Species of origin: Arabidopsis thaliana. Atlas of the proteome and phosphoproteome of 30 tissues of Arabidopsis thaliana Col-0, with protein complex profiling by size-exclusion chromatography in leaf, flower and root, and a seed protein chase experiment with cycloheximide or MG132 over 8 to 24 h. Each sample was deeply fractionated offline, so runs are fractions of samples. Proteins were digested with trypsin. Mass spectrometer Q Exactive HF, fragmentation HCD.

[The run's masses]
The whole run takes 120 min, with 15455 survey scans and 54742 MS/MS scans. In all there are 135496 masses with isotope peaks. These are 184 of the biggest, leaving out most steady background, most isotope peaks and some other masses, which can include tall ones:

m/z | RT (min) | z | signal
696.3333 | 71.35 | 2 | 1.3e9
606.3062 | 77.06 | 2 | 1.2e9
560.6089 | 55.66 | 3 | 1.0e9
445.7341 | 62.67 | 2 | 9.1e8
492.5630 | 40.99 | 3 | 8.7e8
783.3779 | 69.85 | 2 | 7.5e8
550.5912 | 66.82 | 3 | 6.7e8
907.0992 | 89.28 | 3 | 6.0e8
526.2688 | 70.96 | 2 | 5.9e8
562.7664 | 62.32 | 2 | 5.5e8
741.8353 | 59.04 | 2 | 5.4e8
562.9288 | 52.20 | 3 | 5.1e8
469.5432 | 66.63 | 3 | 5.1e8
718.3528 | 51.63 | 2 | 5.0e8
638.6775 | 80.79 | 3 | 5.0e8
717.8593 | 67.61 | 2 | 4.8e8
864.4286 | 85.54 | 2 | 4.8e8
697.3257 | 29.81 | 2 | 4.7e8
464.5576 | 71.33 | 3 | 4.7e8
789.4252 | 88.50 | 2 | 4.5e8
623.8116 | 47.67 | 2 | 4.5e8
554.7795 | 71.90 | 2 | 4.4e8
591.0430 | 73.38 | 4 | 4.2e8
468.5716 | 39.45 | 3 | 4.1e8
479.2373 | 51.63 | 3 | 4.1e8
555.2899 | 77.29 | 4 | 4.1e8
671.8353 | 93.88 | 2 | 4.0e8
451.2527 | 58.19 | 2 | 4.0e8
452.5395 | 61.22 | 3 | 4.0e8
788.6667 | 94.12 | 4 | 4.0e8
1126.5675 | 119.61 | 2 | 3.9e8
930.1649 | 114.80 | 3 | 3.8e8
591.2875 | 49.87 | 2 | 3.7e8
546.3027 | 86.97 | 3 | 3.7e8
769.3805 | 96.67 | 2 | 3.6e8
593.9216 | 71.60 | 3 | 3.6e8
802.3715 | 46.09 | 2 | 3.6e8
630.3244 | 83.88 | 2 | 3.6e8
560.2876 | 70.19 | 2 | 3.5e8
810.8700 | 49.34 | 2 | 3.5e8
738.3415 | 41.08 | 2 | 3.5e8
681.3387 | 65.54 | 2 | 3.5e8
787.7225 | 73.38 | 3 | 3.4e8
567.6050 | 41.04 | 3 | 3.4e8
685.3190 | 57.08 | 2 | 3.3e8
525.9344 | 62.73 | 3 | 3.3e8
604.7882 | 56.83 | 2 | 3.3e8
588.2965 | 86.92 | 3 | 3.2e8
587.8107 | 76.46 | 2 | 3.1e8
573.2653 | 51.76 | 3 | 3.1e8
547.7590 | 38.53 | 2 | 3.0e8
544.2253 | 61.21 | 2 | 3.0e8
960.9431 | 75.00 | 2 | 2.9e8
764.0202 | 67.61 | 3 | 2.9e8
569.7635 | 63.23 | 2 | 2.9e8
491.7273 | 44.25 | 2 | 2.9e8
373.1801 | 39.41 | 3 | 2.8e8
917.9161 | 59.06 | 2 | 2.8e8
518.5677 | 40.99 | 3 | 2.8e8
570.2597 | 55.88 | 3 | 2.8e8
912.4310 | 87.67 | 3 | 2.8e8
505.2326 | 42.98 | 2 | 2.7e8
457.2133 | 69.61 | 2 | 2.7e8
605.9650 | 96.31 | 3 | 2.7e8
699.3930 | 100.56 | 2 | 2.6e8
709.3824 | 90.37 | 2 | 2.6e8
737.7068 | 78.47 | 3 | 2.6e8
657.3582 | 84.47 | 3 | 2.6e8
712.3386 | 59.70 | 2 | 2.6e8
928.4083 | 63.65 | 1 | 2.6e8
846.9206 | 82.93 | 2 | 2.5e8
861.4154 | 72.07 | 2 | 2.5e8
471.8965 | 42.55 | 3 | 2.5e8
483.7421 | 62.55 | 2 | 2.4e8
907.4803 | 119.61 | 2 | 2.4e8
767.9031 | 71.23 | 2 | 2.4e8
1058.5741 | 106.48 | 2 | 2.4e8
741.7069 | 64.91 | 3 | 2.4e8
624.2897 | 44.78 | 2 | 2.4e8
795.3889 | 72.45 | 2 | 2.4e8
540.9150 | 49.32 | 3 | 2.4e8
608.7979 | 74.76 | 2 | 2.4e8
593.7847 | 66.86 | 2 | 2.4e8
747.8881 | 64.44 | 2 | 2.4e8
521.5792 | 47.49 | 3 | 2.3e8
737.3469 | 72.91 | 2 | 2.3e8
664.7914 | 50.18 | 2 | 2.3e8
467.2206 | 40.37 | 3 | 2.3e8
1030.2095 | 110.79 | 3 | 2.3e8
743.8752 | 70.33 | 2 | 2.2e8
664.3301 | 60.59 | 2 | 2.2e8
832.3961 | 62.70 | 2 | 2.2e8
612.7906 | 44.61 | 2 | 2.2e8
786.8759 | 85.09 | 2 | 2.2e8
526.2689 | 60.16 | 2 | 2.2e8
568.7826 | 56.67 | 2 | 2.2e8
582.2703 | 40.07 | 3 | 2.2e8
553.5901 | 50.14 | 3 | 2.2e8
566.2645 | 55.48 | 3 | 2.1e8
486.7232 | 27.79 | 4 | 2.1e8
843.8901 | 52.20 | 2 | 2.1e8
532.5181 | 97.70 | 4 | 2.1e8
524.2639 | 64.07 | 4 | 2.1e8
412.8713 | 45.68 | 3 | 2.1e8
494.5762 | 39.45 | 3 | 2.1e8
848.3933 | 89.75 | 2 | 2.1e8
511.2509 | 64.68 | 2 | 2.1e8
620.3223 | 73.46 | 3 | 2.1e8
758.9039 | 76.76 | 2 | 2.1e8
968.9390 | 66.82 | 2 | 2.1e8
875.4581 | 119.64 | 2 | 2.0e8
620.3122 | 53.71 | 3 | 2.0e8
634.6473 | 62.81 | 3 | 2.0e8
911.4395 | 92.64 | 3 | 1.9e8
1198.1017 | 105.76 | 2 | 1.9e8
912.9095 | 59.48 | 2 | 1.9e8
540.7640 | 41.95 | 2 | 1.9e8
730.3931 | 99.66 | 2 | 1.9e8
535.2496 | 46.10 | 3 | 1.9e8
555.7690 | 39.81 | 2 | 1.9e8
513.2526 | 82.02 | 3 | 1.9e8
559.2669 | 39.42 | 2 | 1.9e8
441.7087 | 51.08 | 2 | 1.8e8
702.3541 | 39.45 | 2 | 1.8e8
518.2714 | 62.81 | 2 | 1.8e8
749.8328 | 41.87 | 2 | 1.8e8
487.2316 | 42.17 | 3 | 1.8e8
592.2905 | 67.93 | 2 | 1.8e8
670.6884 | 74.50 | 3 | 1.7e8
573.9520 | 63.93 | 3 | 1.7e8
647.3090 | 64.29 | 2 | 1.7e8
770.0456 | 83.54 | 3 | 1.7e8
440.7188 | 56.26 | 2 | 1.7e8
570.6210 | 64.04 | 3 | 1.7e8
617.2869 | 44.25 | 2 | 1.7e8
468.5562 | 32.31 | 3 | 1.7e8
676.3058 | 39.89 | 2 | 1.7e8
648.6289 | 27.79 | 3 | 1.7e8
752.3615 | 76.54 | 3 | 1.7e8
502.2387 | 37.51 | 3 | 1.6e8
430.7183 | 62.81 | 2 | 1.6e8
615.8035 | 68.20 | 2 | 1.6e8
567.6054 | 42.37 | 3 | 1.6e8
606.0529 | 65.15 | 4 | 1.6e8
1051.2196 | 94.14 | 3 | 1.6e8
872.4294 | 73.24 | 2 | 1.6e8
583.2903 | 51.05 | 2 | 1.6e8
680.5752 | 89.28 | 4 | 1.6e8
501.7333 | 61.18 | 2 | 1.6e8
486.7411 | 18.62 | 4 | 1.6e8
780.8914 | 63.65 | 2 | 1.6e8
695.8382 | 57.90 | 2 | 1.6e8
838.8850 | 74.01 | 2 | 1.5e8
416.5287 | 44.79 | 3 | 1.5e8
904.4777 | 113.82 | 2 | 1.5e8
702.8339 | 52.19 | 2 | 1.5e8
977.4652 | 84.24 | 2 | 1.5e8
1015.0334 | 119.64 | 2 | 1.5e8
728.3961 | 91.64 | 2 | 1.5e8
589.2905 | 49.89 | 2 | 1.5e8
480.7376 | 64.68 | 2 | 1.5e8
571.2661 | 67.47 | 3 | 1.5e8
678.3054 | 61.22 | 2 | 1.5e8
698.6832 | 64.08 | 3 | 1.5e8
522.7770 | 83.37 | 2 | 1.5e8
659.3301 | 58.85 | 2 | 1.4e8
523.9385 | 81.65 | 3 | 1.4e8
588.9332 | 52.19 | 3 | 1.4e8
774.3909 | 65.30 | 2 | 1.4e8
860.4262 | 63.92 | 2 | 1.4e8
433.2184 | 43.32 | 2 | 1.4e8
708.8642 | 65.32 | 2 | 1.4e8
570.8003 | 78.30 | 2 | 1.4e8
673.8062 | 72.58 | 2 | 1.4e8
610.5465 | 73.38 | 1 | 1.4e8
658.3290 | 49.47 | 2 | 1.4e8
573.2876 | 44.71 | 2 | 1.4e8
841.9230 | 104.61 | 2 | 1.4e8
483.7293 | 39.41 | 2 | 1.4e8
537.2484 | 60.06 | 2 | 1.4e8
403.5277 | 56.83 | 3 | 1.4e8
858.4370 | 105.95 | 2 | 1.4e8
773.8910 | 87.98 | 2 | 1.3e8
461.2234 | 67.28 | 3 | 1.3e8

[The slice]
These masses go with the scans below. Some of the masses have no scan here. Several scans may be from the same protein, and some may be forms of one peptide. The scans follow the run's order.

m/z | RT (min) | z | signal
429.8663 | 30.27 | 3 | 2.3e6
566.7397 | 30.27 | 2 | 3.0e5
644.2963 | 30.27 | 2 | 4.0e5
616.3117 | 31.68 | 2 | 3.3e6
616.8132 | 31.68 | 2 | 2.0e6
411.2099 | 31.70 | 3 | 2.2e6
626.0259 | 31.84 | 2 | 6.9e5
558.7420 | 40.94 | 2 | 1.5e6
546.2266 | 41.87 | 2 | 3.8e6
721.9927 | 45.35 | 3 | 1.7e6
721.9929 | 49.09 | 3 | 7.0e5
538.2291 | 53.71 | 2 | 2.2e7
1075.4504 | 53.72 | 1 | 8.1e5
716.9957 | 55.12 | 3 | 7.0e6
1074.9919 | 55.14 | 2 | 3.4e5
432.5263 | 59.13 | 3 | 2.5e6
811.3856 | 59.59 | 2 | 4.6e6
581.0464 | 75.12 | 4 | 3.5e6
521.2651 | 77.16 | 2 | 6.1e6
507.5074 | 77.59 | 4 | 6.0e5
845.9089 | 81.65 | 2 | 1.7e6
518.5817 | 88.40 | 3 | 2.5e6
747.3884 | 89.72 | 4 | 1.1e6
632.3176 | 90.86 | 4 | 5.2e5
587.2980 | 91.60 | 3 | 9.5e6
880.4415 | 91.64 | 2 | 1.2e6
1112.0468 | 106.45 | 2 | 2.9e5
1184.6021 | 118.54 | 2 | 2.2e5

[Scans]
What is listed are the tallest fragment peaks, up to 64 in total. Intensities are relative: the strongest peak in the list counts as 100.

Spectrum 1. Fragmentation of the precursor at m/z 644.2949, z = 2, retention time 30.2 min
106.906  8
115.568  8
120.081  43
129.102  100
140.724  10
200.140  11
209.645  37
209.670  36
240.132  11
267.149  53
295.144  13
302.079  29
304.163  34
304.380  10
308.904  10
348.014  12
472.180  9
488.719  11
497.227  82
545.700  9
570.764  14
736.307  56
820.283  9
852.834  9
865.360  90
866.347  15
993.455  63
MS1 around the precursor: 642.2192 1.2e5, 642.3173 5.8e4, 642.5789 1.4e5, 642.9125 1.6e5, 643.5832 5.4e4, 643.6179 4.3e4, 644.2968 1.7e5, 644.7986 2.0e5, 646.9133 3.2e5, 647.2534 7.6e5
Candidate sequences: {"FFKESSEEER": "99%"}
Protein: Ferritin-1, chloroplastic (FER1, Q39101)
Assigned peaks:
y7	865.36
y8(2+)	497.23
y8	993.46
y6	736.31
a2	267.15
immonium F	120.08
y2	304.16
y9(2+)	570.76
b2	295.14
y8-NH3(2+)	488.72

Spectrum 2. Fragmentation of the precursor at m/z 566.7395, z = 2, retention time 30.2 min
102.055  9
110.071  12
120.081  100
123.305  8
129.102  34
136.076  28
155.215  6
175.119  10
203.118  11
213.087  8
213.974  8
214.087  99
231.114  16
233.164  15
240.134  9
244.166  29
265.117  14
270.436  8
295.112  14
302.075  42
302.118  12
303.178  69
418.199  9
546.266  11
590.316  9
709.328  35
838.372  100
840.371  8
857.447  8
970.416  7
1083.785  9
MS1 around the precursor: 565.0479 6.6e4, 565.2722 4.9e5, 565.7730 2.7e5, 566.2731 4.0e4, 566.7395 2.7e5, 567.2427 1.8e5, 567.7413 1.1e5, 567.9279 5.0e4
Candidate sequences: {"FM[+15.9949]EYQN[+0.9840]QR": "98%"}
Protein: Ferritin-1, chloroplastic (FER1, Q39101)
Assigned peaks:
immonium F	120.08
y6	838.37
y2	303.18
y5	709.33
immonium Y	136.08
b2-CH4SO	231.11
b2	295.11
y4	546.27
y1	175.12
immonium E	102.06

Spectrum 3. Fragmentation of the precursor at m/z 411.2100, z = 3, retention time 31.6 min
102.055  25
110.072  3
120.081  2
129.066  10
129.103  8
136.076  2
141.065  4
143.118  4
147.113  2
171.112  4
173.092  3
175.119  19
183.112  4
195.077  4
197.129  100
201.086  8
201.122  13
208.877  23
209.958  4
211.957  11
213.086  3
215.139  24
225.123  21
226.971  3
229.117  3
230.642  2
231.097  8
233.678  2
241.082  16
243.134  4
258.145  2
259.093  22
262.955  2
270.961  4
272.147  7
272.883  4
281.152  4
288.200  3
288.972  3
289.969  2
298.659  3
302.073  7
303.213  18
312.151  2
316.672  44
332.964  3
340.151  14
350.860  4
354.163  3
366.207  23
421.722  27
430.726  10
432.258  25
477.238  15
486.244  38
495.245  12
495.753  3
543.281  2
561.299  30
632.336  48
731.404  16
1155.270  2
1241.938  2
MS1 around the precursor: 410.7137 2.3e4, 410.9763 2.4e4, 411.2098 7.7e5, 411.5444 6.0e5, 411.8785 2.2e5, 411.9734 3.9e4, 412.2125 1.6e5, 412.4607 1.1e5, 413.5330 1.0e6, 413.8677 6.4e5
Candidate sequences: {"ELEEVAEEKR": "99%"}
Protein: Protein NETWORKED 4A (NET4A, F4KEW8)
Assigned peaks:
y5	632.34
y5(2+)	316.67
y8-H2O(2+)	486.24
y4	561.30
y7-H2O(2+)	421.72
y3	432.26
a1	102.06
a2	215.14
y6(2+)	366.21
internal EE	259.09
b2-H2O	225.12
y1	175.12
y2	303.21
internal EE-H2O	241.08
y6	731.40
internal EV-CO	201.12
y8(2+)	495.25
y7(2+)	430.73
internal AE	201.09
internal EE-CO	231.10
y4-H2O(2+)	272.15
y4(2+)	281.15
internal VA	171.11
b2	243.13
internal VA-CO	143.12
internal EV	229.12
internal AE-CO	173.09
b3-H2O	354.16
y4-H2O	543.28
internal EK	258.15

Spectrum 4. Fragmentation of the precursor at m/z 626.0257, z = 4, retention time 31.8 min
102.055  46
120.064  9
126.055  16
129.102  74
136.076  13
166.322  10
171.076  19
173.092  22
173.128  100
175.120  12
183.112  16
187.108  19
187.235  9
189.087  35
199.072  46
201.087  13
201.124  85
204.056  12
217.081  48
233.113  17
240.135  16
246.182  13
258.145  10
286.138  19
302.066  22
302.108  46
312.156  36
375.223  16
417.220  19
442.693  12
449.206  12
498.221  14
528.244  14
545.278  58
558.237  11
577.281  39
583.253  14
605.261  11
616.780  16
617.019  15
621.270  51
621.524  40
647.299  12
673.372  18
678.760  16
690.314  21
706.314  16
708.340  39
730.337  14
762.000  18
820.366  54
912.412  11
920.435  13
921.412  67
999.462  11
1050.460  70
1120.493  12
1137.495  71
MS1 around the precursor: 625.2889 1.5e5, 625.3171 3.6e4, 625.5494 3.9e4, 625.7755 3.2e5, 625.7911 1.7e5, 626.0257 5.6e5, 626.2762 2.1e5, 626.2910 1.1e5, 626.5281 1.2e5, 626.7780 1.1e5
Candidate sequences: {"ESSEEERGHAEKFM[+15.9949]EYQNQR via the M+1 peak": "90%"}
Protein: Ferritin-1, chloroplastic (FER1, Q39101)
Assigned peaks:
y4	545.28
precursor-H2O(4+)	621.27
b2	217.08
b2-H2O	199.07
a1	102.06
precursor-NH3(4+)	621.52
y5	708.34
a2	189.09
y3	417.22
y18(3+)	762.00
y11(2+)	730.34
immonium Y	136.08
y1	175.12

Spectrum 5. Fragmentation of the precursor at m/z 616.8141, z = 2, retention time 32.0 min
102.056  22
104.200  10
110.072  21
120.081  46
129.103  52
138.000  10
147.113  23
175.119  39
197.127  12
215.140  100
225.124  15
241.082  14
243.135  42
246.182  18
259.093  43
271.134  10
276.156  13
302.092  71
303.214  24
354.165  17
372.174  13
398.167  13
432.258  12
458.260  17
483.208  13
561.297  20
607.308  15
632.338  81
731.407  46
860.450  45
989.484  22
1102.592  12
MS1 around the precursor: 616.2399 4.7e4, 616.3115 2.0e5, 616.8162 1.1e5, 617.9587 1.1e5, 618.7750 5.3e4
Candidate sequences: {"ELEEVAEEKR via the M+1 peak": "99%"}
Protein: Protein NETWORKED 4A (NET4A, F4KEW8)
Assigned peaks:
a2	215.14
y5	632.34
y6	731.41
y7	860.45
internal EE	259.09
b2	243.14
y1	175.12
y2	303.21
y8	989.48
a1	102.06
y4	561.30
b3-H2O	354.17
b2-H2O	225.12
precursor-H2O(2+)	607.31
internal EE-H2O	241.08
b4-H2O	483.21
b3	372.17
y3	432.26

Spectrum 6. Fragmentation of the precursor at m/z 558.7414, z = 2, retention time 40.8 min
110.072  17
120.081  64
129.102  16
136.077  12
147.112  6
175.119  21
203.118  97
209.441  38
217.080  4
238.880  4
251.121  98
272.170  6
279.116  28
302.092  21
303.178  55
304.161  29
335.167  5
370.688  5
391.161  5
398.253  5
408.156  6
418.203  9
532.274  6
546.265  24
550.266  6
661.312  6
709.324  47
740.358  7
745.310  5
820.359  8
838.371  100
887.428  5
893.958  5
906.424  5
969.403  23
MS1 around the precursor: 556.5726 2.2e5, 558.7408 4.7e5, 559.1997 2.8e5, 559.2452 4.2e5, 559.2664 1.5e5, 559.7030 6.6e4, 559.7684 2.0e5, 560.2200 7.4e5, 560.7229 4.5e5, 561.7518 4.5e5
Against scan 2, the neutral mass is about 16.00 Da lighter. Recurring here: scan 2's y1, y2, y4, y5 and y6. Shifted by that mass: scan 2's b2 to 279.12.
Candidate sequences: {"FMEYQN[+0.9840]QR": "90%", "FMEYQNQ[+0.9840]R": "10%"}
Localization is not certain.
Protein: Ferritin-1, chloroplastic (FER1, Q39101)
Assigned peaks (first sequence):
y6	838.37
a2	251.12
immonium F	120.08
y2	303.18
y5	709.32
b2	279.12
y4	546.27
y7	969.40
y1	175.12
immonium Y	136.08
y3	418.20
y6-H2O	820.36
b3	408.16

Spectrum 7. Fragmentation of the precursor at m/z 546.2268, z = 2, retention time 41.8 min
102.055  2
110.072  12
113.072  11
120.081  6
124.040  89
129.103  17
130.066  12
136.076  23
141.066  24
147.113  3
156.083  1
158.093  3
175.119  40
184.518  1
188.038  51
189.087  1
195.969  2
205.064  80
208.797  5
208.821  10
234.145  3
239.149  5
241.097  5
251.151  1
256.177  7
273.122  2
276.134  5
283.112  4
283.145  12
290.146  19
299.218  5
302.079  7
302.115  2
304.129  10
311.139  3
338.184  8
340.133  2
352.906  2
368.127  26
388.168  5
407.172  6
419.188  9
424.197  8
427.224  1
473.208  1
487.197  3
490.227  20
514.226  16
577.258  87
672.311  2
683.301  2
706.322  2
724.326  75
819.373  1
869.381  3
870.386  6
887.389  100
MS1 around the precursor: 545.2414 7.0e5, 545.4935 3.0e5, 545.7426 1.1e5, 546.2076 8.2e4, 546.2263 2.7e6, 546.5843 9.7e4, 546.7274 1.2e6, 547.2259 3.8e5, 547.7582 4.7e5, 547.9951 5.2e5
Candidate sequences: {"GM[+15.9949]YFSAEDR": "99%"}
Protein: NAD-dependent malic enzyme 1, mitochondrial (NAD-ME1, Q9SIU0)
Assigned peaks:
y7	887.39
y5	577.26
b2	205.06
y6	724.33
y1	175.12
b3	368.13
b2-CH4SO	141.07
immonium Y	136.08
y4	490.23
y2	290.15
precursor-CH4SO(2+)	514.23
internal YF-CO	283.15
b3-CH4SO	304.13
y3	419.19
immonium F	120.08
internal YF	311.14
y7-H2O	869.38
y1-NH3	158.09
y6-H2O	706.32
immonium E	102.06
a3	340.13
y2-NH3	273.12

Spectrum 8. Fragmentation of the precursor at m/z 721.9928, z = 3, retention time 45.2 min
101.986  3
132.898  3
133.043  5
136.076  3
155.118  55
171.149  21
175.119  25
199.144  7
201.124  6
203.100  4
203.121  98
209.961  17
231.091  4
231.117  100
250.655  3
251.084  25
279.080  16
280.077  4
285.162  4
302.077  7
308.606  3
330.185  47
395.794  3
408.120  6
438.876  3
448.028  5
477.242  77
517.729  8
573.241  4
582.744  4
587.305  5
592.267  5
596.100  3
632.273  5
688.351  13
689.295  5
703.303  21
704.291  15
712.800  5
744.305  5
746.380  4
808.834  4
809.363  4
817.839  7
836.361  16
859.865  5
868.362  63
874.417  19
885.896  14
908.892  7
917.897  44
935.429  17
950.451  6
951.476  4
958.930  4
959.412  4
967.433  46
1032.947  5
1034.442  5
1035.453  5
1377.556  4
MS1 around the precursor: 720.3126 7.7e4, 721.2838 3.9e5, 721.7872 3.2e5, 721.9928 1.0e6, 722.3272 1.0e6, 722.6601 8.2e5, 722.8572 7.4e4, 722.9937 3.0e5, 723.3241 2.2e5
Candidate sequences: {"VMVVTEQDSDHNGSTLM[+15.9949]ER": "90%"}
Protein: Scarecrow-like protein 3 (SCL3, Q9LPR8)
Assigned peaks:
b2	231.12
a2	203.12
y15(2+)	868.36
b3	330.19
y17(2+)	967.43
y16(2+)	917.90
y1	175.12
internal VV-CO	171.15
y17-CH4SO(2+)	935.43
y15-CH4SO(2+)	836.36
y16-CH4SO(2+)	885.90
y14(2+)	817.84
y16-H2O(2+)	908.89
internal VV	199.14
internal VT	201.12
y12(2+)	689.30
y13-H2O(2+)	744.31
y18(2+)	1032.95
y12	1377.56
y14-H2O(2+)	808.83

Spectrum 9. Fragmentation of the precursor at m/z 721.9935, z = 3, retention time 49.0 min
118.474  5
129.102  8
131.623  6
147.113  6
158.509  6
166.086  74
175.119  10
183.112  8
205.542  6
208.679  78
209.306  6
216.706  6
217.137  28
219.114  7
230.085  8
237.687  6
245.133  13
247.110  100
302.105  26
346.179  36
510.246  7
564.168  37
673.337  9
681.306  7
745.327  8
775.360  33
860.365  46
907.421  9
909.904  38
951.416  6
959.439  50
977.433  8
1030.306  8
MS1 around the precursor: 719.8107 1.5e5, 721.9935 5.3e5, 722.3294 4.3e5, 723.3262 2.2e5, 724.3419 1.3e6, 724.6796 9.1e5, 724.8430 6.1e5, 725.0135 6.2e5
Candidate sequences: {"VM[+15.9949]VVTEQDSDHNGSTLMER": "90%"}
Protein: Scarecrow-like protein 3 (SCL3, Q9LPR8)
Assigned peaks:
b2	247.11
y17(2+)	959.44
y15(2+)	860.37
y16(2+)	909.90
b3	346.18
internal LM-CO	217.14
internal LM	245.13
y1	175.12
y8	907.42
y13(2+)	745.33
b2-CH4SO	183.11
a2	219.11

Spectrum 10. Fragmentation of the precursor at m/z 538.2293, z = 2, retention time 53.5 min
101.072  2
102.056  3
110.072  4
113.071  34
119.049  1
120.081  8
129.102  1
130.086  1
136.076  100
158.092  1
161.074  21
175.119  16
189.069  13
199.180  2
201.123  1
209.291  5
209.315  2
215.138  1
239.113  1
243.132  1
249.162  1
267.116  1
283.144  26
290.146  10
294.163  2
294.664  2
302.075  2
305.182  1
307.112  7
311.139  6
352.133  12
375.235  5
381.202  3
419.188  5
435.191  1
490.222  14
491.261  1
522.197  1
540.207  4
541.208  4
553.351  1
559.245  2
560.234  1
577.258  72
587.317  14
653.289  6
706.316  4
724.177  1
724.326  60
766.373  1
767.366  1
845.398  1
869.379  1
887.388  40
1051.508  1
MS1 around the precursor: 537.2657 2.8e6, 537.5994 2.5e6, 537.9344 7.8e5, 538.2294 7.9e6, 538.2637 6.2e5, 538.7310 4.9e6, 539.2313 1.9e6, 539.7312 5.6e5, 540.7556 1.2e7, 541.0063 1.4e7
Against scan 7, this peptide measures about 16.00 Da lighter. Recurring here: scan 7's y1, y2, y3, y4, y5, y6 and y7. Shifted by that mass: that scan's b2 to 189.07, b3 to 352.13.
Candidate sequences: {"GMYFSAEDR": "99%"}
Protein: NAD-dependent malic enzyme 1, mitochondrial (NAD-ME1, Q9SIU0)
Assigned peaks:
immonium Y	136.08
y5	577.26
y6	724.33
y7	887.39
internal YF-CO	283.14
a2	161.07
y1	175.12
y4	490.22
b2	189.07
b3	352.13
y2	290.15
immonium F	120.08
internal YF	311.14
y3	419.19
y6-H2O	706.32
immonium E	102.06
y5-H2O	559.25
y7-H2O(2+)	435.19
y7-H2O	869.38
y5-NH3	560.23
y1-NH3	158.09
Looks chimeric with: ESHDAILEQPDISR (3+), giving y3 375.24, b5 540.21, y5 587.32, b6 653.29, b7 766.37

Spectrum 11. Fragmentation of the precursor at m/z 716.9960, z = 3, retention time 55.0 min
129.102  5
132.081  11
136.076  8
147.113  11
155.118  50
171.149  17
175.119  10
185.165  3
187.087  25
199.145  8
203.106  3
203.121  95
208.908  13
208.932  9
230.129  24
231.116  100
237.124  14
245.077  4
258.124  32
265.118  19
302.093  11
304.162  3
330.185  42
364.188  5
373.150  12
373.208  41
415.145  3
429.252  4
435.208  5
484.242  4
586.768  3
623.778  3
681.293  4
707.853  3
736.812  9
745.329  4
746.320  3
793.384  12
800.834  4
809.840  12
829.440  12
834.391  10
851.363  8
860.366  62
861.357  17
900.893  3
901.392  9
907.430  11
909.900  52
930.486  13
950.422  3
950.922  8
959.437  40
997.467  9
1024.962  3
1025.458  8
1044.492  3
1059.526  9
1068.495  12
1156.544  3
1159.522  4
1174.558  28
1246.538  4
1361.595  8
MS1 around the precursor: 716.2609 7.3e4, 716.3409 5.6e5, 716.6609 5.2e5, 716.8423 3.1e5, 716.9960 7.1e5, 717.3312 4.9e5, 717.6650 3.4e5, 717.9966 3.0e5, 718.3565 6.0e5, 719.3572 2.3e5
Candidate sequences: {"VMVVTEQDSDHNGSTLMER via the M+1 peak": "99%"}
Protein: Scarecrow-like protein 3 (SCL3, Q9LPR8)
Assigned peaks:
b2	231.12
a2	203.12
y15(2+)	860.37
y16(2+)	909.90
b3	330.19
y17(2+)	959.44
internal VV-CO	171.15
y7	793.38
y14(2+)	809.84
y8	907.43
y1	175.12
y13-NH3(2+)	736.81
y16-NH3(2+)	901.39
y17-NH3(2+)	950.92
y15-H2O(2+)	851.36
internal VV	199.15
y18(2+) M+1	1025.46
y3	435.21
b4	429.25
y12(2+)	681.29
y10	1159.52
y13(2+)	745.33
y11	1246.54
y9	1044.49
y2	304.16
y17-H2O(2+)	950.42
y18(2+)	1024.96
y11(2+)	623.78
y16-H2O(2+)	900.89

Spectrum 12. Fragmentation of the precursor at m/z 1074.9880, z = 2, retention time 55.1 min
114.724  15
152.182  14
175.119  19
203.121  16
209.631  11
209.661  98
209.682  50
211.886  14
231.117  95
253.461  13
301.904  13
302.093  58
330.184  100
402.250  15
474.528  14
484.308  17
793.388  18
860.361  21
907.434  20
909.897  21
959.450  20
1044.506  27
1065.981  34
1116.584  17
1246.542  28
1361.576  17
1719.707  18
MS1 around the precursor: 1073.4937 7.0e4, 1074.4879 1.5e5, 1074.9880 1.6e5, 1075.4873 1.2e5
Candidate sequences: {"VMVVTEQDSDHNGSTLMER via the M+1 peak": "99%"}
Protein: Scarecrow-like protein 3 (SCL3, Q9LPR8)
Assigned peaks:
b3	330.18
b2	231.12
precursor-NH3(2+)	1065.98
y11	1246.54
y9	1044.51
y15(2+)	860.36
y16(2+)	909.90
y8	907.43
y17(2+)	959.45
y1	175.12
y7	793.39
y15	1719.71
y12	1361.58
a2	203.12

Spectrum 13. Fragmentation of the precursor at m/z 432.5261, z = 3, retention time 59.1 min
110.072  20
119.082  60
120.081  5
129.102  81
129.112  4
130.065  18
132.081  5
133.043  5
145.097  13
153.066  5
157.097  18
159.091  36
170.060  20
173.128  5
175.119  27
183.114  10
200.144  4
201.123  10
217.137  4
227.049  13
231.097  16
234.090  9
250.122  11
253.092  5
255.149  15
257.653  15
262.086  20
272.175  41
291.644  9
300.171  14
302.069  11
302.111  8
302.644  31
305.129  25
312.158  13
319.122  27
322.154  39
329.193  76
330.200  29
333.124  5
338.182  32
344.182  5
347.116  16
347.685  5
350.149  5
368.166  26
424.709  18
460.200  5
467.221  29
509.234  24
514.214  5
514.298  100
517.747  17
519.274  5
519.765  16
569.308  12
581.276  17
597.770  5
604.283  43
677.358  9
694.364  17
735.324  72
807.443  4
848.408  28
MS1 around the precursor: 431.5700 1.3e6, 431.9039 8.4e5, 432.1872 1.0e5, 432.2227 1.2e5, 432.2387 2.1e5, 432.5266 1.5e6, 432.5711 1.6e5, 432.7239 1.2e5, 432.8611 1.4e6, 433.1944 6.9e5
Candidate sequences: {"TC[+57.0215]WIMHEYR": "99%"}
Protein: NAC domain-containing protein 91 (NAC091, Q9LKG8)
Assigned peaks:
y5	735.32
y4	604.28
immonium W	159.09
y2	338.18
y4(2+)	302.64
y3	467.22
y6	848.41
y1	175.12
y5(2+)	368.17
y7-NH3(2+)	509.23
immonium H	110.07
b2	262.09
y6(2+)	424.71
y7(2+)	517.75
a2	234.09
internal C[+57.0215]WI	460.20
immonium C(cam)	133.04
immonium R	129.11
Looks chimeric with: GVVTEIIHDPGR (3+), giving b2 157.10, y3 329.19, y5 581.28, y6 694.36, y7 807.44

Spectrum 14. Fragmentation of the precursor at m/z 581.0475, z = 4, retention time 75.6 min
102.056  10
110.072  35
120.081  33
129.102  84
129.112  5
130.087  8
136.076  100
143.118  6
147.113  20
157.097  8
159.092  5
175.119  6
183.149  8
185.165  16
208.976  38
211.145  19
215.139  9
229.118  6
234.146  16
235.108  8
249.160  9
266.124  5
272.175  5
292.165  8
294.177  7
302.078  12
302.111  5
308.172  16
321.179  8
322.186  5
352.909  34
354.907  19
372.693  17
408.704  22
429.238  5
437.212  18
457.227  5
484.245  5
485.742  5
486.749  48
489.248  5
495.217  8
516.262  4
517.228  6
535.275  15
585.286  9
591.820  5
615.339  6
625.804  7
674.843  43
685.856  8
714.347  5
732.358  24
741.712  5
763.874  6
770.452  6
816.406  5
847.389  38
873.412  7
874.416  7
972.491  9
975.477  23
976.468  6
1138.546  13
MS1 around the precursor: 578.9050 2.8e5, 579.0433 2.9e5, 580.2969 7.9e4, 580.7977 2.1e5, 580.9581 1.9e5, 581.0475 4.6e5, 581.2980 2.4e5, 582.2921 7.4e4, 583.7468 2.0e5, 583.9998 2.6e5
Candidate sequences: {"VGHALHELDPLYKDFTYSSK via the M+1 peak": "99%"}
Protein: O-fucosyltransferase family protein (AT9943_LOCUS6101, A0A7G2E7H6)
Assigned peaks:
immonium Y	136.08
a2	129.10
b9(2+)	486.75
y11(2+)	674.84
y7	847.39
immonium H	110.07
immonium F	120.08
y6	732.36
y8	975.48
y1	147.11
internal PL	211.15
b7(2+)	372.69
y2	234.15
b6(2+)	308.17
b10(2+)	535.28
y9	1138.55
immonium E	102.06
y5	585.29
b9	972.49
internal PL-CO	183.15
internal HELD	495.22
internal YK	292.17
y3	321.18
b2	157.10
y1-NH3	130.09
internal LD	229.12
b6	615.34
internal GHA	266.12
b11(2+)	591.82
y4	484.25
internal HAL	322.19
b8(2+)	429.24
y6-H2O	714.35

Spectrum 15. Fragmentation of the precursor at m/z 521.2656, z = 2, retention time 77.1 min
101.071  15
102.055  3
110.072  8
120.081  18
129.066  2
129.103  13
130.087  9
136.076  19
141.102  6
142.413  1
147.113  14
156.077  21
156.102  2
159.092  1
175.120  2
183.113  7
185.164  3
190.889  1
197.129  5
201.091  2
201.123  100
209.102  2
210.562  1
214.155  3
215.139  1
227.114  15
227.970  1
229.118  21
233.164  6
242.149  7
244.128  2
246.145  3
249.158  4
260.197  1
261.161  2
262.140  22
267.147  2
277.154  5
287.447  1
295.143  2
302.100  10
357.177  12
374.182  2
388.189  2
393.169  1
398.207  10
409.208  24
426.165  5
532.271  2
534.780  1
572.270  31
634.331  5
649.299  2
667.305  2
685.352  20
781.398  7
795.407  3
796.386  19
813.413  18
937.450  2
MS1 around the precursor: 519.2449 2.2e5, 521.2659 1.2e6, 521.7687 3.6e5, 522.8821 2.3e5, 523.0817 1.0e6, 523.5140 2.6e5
Candidate sequences: {"DLQIYFDK": "99%"}
Protein: isocitrate dehydrogenase (NADP(+)) (AT9943_LOCUS3897, A0A7G2E0U0)
Assigned peaks:
a2	201.12
y4	572.27
y3	409.21
y2	262.14
b2	229.12
y5	685.35
y6-NH3	796.39
immonium Y	136.08
y6	813.41
immonium F	120.08
immonium Q	101.07
y1	147.11
y1-H2O	129.10
b3	357.18
y6-H2O(2+)	398.21
y1-NH3	130.09
internal LQ	242.15
internal YFD	426.17
internal IY	277.15
internal IY-CO	249.16
y6-H2O	795.41
internal LQ-CO	214.16
y2-H2O	244.13

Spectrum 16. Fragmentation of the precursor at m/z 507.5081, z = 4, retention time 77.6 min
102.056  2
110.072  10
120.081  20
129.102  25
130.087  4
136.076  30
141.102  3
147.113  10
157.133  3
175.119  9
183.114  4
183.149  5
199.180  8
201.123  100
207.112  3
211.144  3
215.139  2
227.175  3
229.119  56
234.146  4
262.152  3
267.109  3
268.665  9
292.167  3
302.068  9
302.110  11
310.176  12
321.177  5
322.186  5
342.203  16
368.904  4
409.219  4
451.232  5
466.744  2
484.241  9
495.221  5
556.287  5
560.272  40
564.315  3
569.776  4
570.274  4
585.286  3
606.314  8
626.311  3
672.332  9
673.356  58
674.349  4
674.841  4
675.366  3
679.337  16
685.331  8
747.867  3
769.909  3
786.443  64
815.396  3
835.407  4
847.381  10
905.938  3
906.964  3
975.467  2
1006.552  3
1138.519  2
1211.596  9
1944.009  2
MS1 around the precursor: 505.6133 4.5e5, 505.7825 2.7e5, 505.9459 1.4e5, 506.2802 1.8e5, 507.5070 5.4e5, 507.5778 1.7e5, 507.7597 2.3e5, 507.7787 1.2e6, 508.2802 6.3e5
Candidate sequences: {"ALHELDPLYKDFTYSSK": "99%"}
Protein: O-fucosyltransferase family protein (AT9943_LOCUS6101, A0A7G2E7H6)
Assigned peaks:
immonium Y	136.08
y1-H2O	129.10
immonium F	120.08
b6	679.34
y1	147.11
immonium H	110.07
y7	847.38
y4	484.24
b3	322.19
y3	321.18
b4	451.23
internal HELD	495.22
y11(2+)	674.84
y9(2+) M+1	570.27
y2	234.15
y9(2+)	569.78
y1-NH3	130.09
b5	564.32
y10(2+)	626.31
a2	157.13
y5	585.29
immonium E	102.06
y9	1138.52
y8	975.47

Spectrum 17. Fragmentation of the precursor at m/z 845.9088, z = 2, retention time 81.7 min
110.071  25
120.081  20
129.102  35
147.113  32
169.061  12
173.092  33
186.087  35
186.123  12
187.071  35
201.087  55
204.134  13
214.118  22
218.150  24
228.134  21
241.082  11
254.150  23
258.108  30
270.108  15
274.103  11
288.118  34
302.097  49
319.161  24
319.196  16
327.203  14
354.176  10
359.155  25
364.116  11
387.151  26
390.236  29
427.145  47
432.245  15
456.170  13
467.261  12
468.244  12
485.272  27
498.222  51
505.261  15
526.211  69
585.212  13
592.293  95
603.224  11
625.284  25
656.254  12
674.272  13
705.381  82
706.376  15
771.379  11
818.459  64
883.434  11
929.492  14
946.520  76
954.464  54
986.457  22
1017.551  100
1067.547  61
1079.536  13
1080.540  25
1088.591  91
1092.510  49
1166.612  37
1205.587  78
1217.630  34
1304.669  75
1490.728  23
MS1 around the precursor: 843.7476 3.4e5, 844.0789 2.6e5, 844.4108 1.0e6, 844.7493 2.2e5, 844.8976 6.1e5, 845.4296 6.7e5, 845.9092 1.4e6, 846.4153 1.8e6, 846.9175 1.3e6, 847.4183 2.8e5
Candidate sequences: {"AEGESEAAQLISDATAK": "99%"}
Protein: Prohibitin-3, mitochondrial (PHB3, O04331) (or a close relative)
Assigned peaks:
y10	1017.55
y6	592.29
y11	1088.59
y7	705.38
y9	946.52
y13	1304.67
y8	818.46
b2	201.09
y1-H2O	129.10
internal EG	187.07
y12	1217.63
internal SEA	288.12
a2	173.09
y1	147.11
b3	258.11
y4	390.24
b4	387.15
a4	359.16
y2	218.15
y15	1490.73
b10	986.46
y3	319.20
internal SEA-H2O	270.11
y5	505.26
y9-NH3	929.49
b6-H2O	585.21
b5-H2O	456.17
b7	674.27
b7-H2O	656.25
internal EG-H2O	169.06
internal GES	274.10
b6	603.22

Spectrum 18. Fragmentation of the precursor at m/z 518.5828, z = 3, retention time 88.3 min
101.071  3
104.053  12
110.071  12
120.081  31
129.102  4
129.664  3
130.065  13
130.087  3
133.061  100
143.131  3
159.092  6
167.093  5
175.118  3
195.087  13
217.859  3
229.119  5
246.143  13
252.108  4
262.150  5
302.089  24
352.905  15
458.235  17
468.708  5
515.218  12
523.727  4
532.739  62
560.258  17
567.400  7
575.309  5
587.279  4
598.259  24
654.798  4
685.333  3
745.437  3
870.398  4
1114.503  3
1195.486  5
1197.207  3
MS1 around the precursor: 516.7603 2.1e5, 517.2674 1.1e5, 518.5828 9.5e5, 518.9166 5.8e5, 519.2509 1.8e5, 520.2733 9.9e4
Candidate sequences: {"GHGVWHFDQMLLN": "99%"}
Protein: Ferritin-1, chloroplastic (FER1, Q39101) (or a close relative)
Assigned peaks:
y1	133.06
b9(2+)	532.74
immonium F	120.08
b10(2+)	598.26
b2	195.09
y2	246.14
immonium H	110.07
immonium M	104.05
immonium W	159.09
y2-NH3	229.12
b8(2+)	468.71
a2	167.09
b10	1195.49
b9-H2O(2+)	523.73
b3	252.11
b11(2+)	654.80
immonium Q	101.07

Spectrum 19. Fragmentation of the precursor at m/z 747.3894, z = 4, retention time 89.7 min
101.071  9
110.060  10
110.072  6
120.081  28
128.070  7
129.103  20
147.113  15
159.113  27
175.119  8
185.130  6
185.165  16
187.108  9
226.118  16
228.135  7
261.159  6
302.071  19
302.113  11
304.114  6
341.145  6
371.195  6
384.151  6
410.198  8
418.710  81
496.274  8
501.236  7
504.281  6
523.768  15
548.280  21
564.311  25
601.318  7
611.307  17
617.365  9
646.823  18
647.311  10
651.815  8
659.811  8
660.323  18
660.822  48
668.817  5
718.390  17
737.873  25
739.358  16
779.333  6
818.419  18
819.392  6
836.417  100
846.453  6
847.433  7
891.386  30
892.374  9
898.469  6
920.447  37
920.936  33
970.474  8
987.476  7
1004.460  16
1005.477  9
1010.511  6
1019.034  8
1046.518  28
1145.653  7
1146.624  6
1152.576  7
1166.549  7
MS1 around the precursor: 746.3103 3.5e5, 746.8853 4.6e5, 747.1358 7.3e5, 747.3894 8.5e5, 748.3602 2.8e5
Candidate sequences: {"DKFLLQSTIVPPHTDVDELPQDTFTK via the M+2 peak": "90%"}
Protein: Vesicle-associated protein 2-1 (PVA21, Q9LVU1)
Assigned peaks:
y7	836.42
y7(2+)	418.71
y16(2+)	920.45
immonium F	120.08
y1-H2O	129.10
y11(2+)	646.82
y5	611.31
y6	739.36
b2-H2O	226.12
y1	147.11
internal PPHTDV	647.31
b5	617.37
immonium Q	101.07
y7-NH3(2+)	410.20
y4	496.27
b10	1145.65
immonium H	110.07
b4	504.28
internal PQD	341.15
y7-NH3	819.39
internal FL	261.16

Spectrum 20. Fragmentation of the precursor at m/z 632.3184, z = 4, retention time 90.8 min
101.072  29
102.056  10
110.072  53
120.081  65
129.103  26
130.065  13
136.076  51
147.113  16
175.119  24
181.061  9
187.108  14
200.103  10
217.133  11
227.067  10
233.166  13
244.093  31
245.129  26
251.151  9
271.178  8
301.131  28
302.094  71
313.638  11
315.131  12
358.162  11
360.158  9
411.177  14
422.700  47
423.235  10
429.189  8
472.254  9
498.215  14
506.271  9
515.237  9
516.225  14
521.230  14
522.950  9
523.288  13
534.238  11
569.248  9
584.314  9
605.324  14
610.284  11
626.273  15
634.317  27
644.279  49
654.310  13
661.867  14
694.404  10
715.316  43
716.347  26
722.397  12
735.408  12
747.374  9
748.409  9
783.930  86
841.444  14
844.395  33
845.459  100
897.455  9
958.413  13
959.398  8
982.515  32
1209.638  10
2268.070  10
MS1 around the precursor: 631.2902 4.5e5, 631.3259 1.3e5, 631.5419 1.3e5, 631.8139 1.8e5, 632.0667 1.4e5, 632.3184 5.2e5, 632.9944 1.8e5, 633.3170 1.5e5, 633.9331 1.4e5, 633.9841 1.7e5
Candidate sequences: no reliable match

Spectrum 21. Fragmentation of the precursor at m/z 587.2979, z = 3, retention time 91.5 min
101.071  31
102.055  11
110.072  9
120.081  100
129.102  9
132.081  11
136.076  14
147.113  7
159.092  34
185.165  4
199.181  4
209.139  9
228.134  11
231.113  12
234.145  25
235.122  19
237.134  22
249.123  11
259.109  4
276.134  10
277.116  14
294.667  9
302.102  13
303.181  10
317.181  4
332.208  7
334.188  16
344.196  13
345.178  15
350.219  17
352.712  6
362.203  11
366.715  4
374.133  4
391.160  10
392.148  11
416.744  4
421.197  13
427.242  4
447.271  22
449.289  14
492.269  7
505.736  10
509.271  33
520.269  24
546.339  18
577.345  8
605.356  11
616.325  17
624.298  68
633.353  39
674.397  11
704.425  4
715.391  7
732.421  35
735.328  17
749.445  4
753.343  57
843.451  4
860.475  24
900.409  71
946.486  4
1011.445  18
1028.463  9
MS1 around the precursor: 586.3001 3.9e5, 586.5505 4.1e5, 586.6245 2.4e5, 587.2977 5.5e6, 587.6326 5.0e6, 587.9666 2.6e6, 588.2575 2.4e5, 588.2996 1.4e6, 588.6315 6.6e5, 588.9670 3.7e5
Candidate sequences: {"WPHVIVQFEDFQSK": "99%"}
Protein: NAD-dependent malic enzyme 1, mitochondrial (NAD-ME1, Q9SIU0)
Assigned peaks:
immonium F	120.08
y7	900.41
y5	624.30
y6	753.34
b5	633.35
b6	732.42
immonium W	159.09
y4	509.27
immonium Q	101.07
y2	234.15
b7	860.48
b4	520.27
internal PHVI	447.27
internal HV	237.13
y8-NH3	1011.45
internal PHVIV	546.34
internal HVI	350.22
y6-H2O	735.33
internal PHV	334.19
y3-NH3	345.18
internal HVIV	449.29
internal FE	277.12
y3-H2O	344.20
b3	421.20
internal FE-CO	249.12
internal VQ	228.13
internal FED	392.15
a5	605.36
internal PHVIVQ	674.40
y3	362.20
immonium E	102.06
internal QF	276.13
internal DFQ	391.16
y8-H2O(2+)	505.74
immonium H	110.07
y8	1028.46
y1-H2O	129.10
internal HV-CO	209.14
a4	492.27
y1	147.11
a6	704.43
b6(2+)	366.72
b5(2+)	317.18
internal FED-H2O	374.13
internal FE-H2O	259.11
b7-NH3	843.45

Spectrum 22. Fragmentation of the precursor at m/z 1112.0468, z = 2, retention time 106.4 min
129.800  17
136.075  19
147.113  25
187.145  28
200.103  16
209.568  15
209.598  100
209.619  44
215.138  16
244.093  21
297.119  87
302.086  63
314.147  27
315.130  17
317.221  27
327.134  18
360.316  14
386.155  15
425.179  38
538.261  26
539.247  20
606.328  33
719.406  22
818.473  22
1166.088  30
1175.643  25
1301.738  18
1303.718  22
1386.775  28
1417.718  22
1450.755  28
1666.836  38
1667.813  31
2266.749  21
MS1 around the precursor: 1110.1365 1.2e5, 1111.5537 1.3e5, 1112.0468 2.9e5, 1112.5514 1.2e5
Candidate sequences: {"ENAQLSEFQEDLVIM[+15.9949]AAGLK via the M+1 peak": "90%"}
Protein: Non-specific phospholipase C4 (NPC4, Q9SRQ7)
Assigned peaks:
b3-H2O	297.12
y15	1666.84
b4-H2O	425.18
y6	606.33
y13	1450.76
internal NAQ	314.15
y3	317.22
b5-H2O	538.26
y11	1175.64
y1	147.11
y12	1303.72
y7	719.41
y8	818.47
b2	244.09
b5-NH3	539.25
b3	315.13
internal AQ	200.10

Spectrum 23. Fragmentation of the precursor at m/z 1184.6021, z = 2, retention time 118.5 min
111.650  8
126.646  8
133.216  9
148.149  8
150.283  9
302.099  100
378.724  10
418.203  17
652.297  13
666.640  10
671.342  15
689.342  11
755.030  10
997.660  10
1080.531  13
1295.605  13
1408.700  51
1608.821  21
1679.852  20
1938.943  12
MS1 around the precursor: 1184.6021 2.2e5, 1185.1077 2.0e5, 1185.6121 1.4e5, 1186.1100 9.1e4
Candidate sequences: {"AAFGLGTAATVLNTSLFTVDGGER": "90%"}
Protein: Prohibitin-3, mitochondrial (PHB3, O04331)
Assigned peaks:
y13	1408.70
y15	1608.82
y16	1679.85
y4	418.20
b8-H2O	671.34
y12	1295.61
y10	1080.53

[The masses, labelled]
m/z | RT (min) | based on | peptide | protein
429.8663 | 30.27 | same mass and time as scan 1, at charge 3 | FFKESSEEER | FER1
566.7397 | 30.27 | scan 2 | FM[+15.9949]EYQN[+0.9840]QR | FER1
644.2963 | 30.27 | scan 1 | FFKESSEEER | FER1
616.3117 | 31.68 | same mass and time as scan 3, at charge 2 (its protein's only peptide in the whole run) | ELEEVAEEKR | NET4A (rests on one peptide)
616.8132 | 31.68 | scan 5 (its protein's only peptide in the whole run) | ELEEVAEEKR via the M+1 peak | NET4A (rests on one peptide)
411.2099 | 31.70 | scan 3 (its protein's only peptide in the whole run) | ELEEVAEEKR | NET4A (rests on one peptide)
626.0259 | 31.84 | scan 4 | ESSEEERGHAEKFM[+15.9949]EYQNQR via the M+1 peak | FER1
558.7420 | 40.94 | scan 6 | FMEYQN[+0.9840]QR (site uncertain) | FER1
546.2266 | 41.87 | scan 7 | GM[+15.9949]YFSAEDR | NAD-ME1
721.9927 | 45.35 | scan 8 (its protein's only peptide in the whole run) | VMVVTEQDSDHNGSTLM[+15.9949]ER | SCL3 (rests on one peptide)
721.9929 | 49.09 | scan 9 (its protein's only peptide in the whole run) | VM[+15.9949]VVTEQDSDHNGSTLMER | SCL3 (rests on one peptide)
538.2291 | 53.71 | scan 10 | GMYFSAEDR | NAD-ME1
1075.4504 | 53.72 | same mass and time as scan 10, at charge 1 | GMYFSAEDR | NAD-ME1
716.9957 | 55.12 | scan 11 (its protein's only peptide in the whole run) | VMVVTEQDSDHNGSTLMER via the M+1 peak | SCL3 (rests on one peptide)
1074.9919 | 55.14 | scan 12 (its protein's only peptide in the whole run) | VMVVTEQDSDHNGSTLMER via the M+1 peak | SCL3 (rests on one peptide)
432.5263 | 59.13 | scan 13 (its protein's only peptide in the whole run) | TC[+57.0215]WIMHEYR | NAC091 (rests on one peptide)
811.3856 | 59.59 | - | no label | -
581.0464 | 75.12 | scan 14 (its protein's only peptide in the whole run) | VGHALHELDPLYKDFTYSSK via the M+1 peak | O-fucosyltransferase family protein (A0A7G2E7H6) (rests on one peptide)
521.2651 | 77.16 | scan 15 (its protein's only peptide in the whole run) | DLQIYFDK | isocitrate dehydrogenase (NADP(+)) (A0A7G2E0U0) (rests on one peptide)
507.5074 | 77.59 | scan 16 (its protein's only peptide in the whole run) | ALHELDPLYKDFTYSSK | O-fucosyltransferase family protein (A0A7G2E7H6) (rests on one peptide)
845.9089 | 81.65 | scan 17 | AEGESEAAQLISDATAK | PHB3 (or a close relative)
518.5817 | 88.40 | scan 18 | GHGVWHFDQMLLN | FER1 (or a close relative)
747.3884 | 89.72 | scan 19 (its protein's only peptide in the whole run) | DKFLLQSTIVPPHTDVDELPQDTFTK via the M+2 peak | PVA21 (rests on one peptide)
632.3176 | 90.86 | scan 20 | no label | -
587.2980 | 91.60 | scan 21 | WPHVIVQFEDFQSK | NAD-ME1
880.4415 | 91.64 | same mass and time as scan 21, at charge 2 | WPHVIVQFEDFQSK | NAD-ME1
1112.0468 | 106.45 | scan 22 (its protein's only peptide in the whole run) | ENAQLSEFQEDLVIM[+15.9949]AAGLK via the M+1 peak | NPC4 (rests on one peptide)
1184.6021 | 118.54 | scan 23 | AAFGLGTAATVLNTSLFTVDGGER | PHB3

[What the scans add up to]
- Scans 1, 2, 4, 6 and 18: 4 peptides of Ferritin-1, chloroplastic (FER1, Q39101). These scans cover residues 132-154 and 243-255 of its 255 residues. 1 of the peptides could also come from a close relative.
- Scans 7, 10 and 21: 2 peptides of NAD-dependent malic enzyme 1, mitochondrial (NAD-ME1, Q9SIU0). These scans cover residues 163-171 and 277-290 of its 623 residues.
- Scans 14 and 16: 2 peptides of O-fucosyltransferase family protein (AT9943_LOCUS6101, A0A7G2E7H6). These scans cover residues 687-706 of its 835 residues.
- Scans 17 and 23: 2 peptides of Prohibitin-3, mitochondrial (PHB3, O04331). These scans cover residues 17-40 and 219-235 of its 277 residues. 1 of the peptides could also come from a close relative.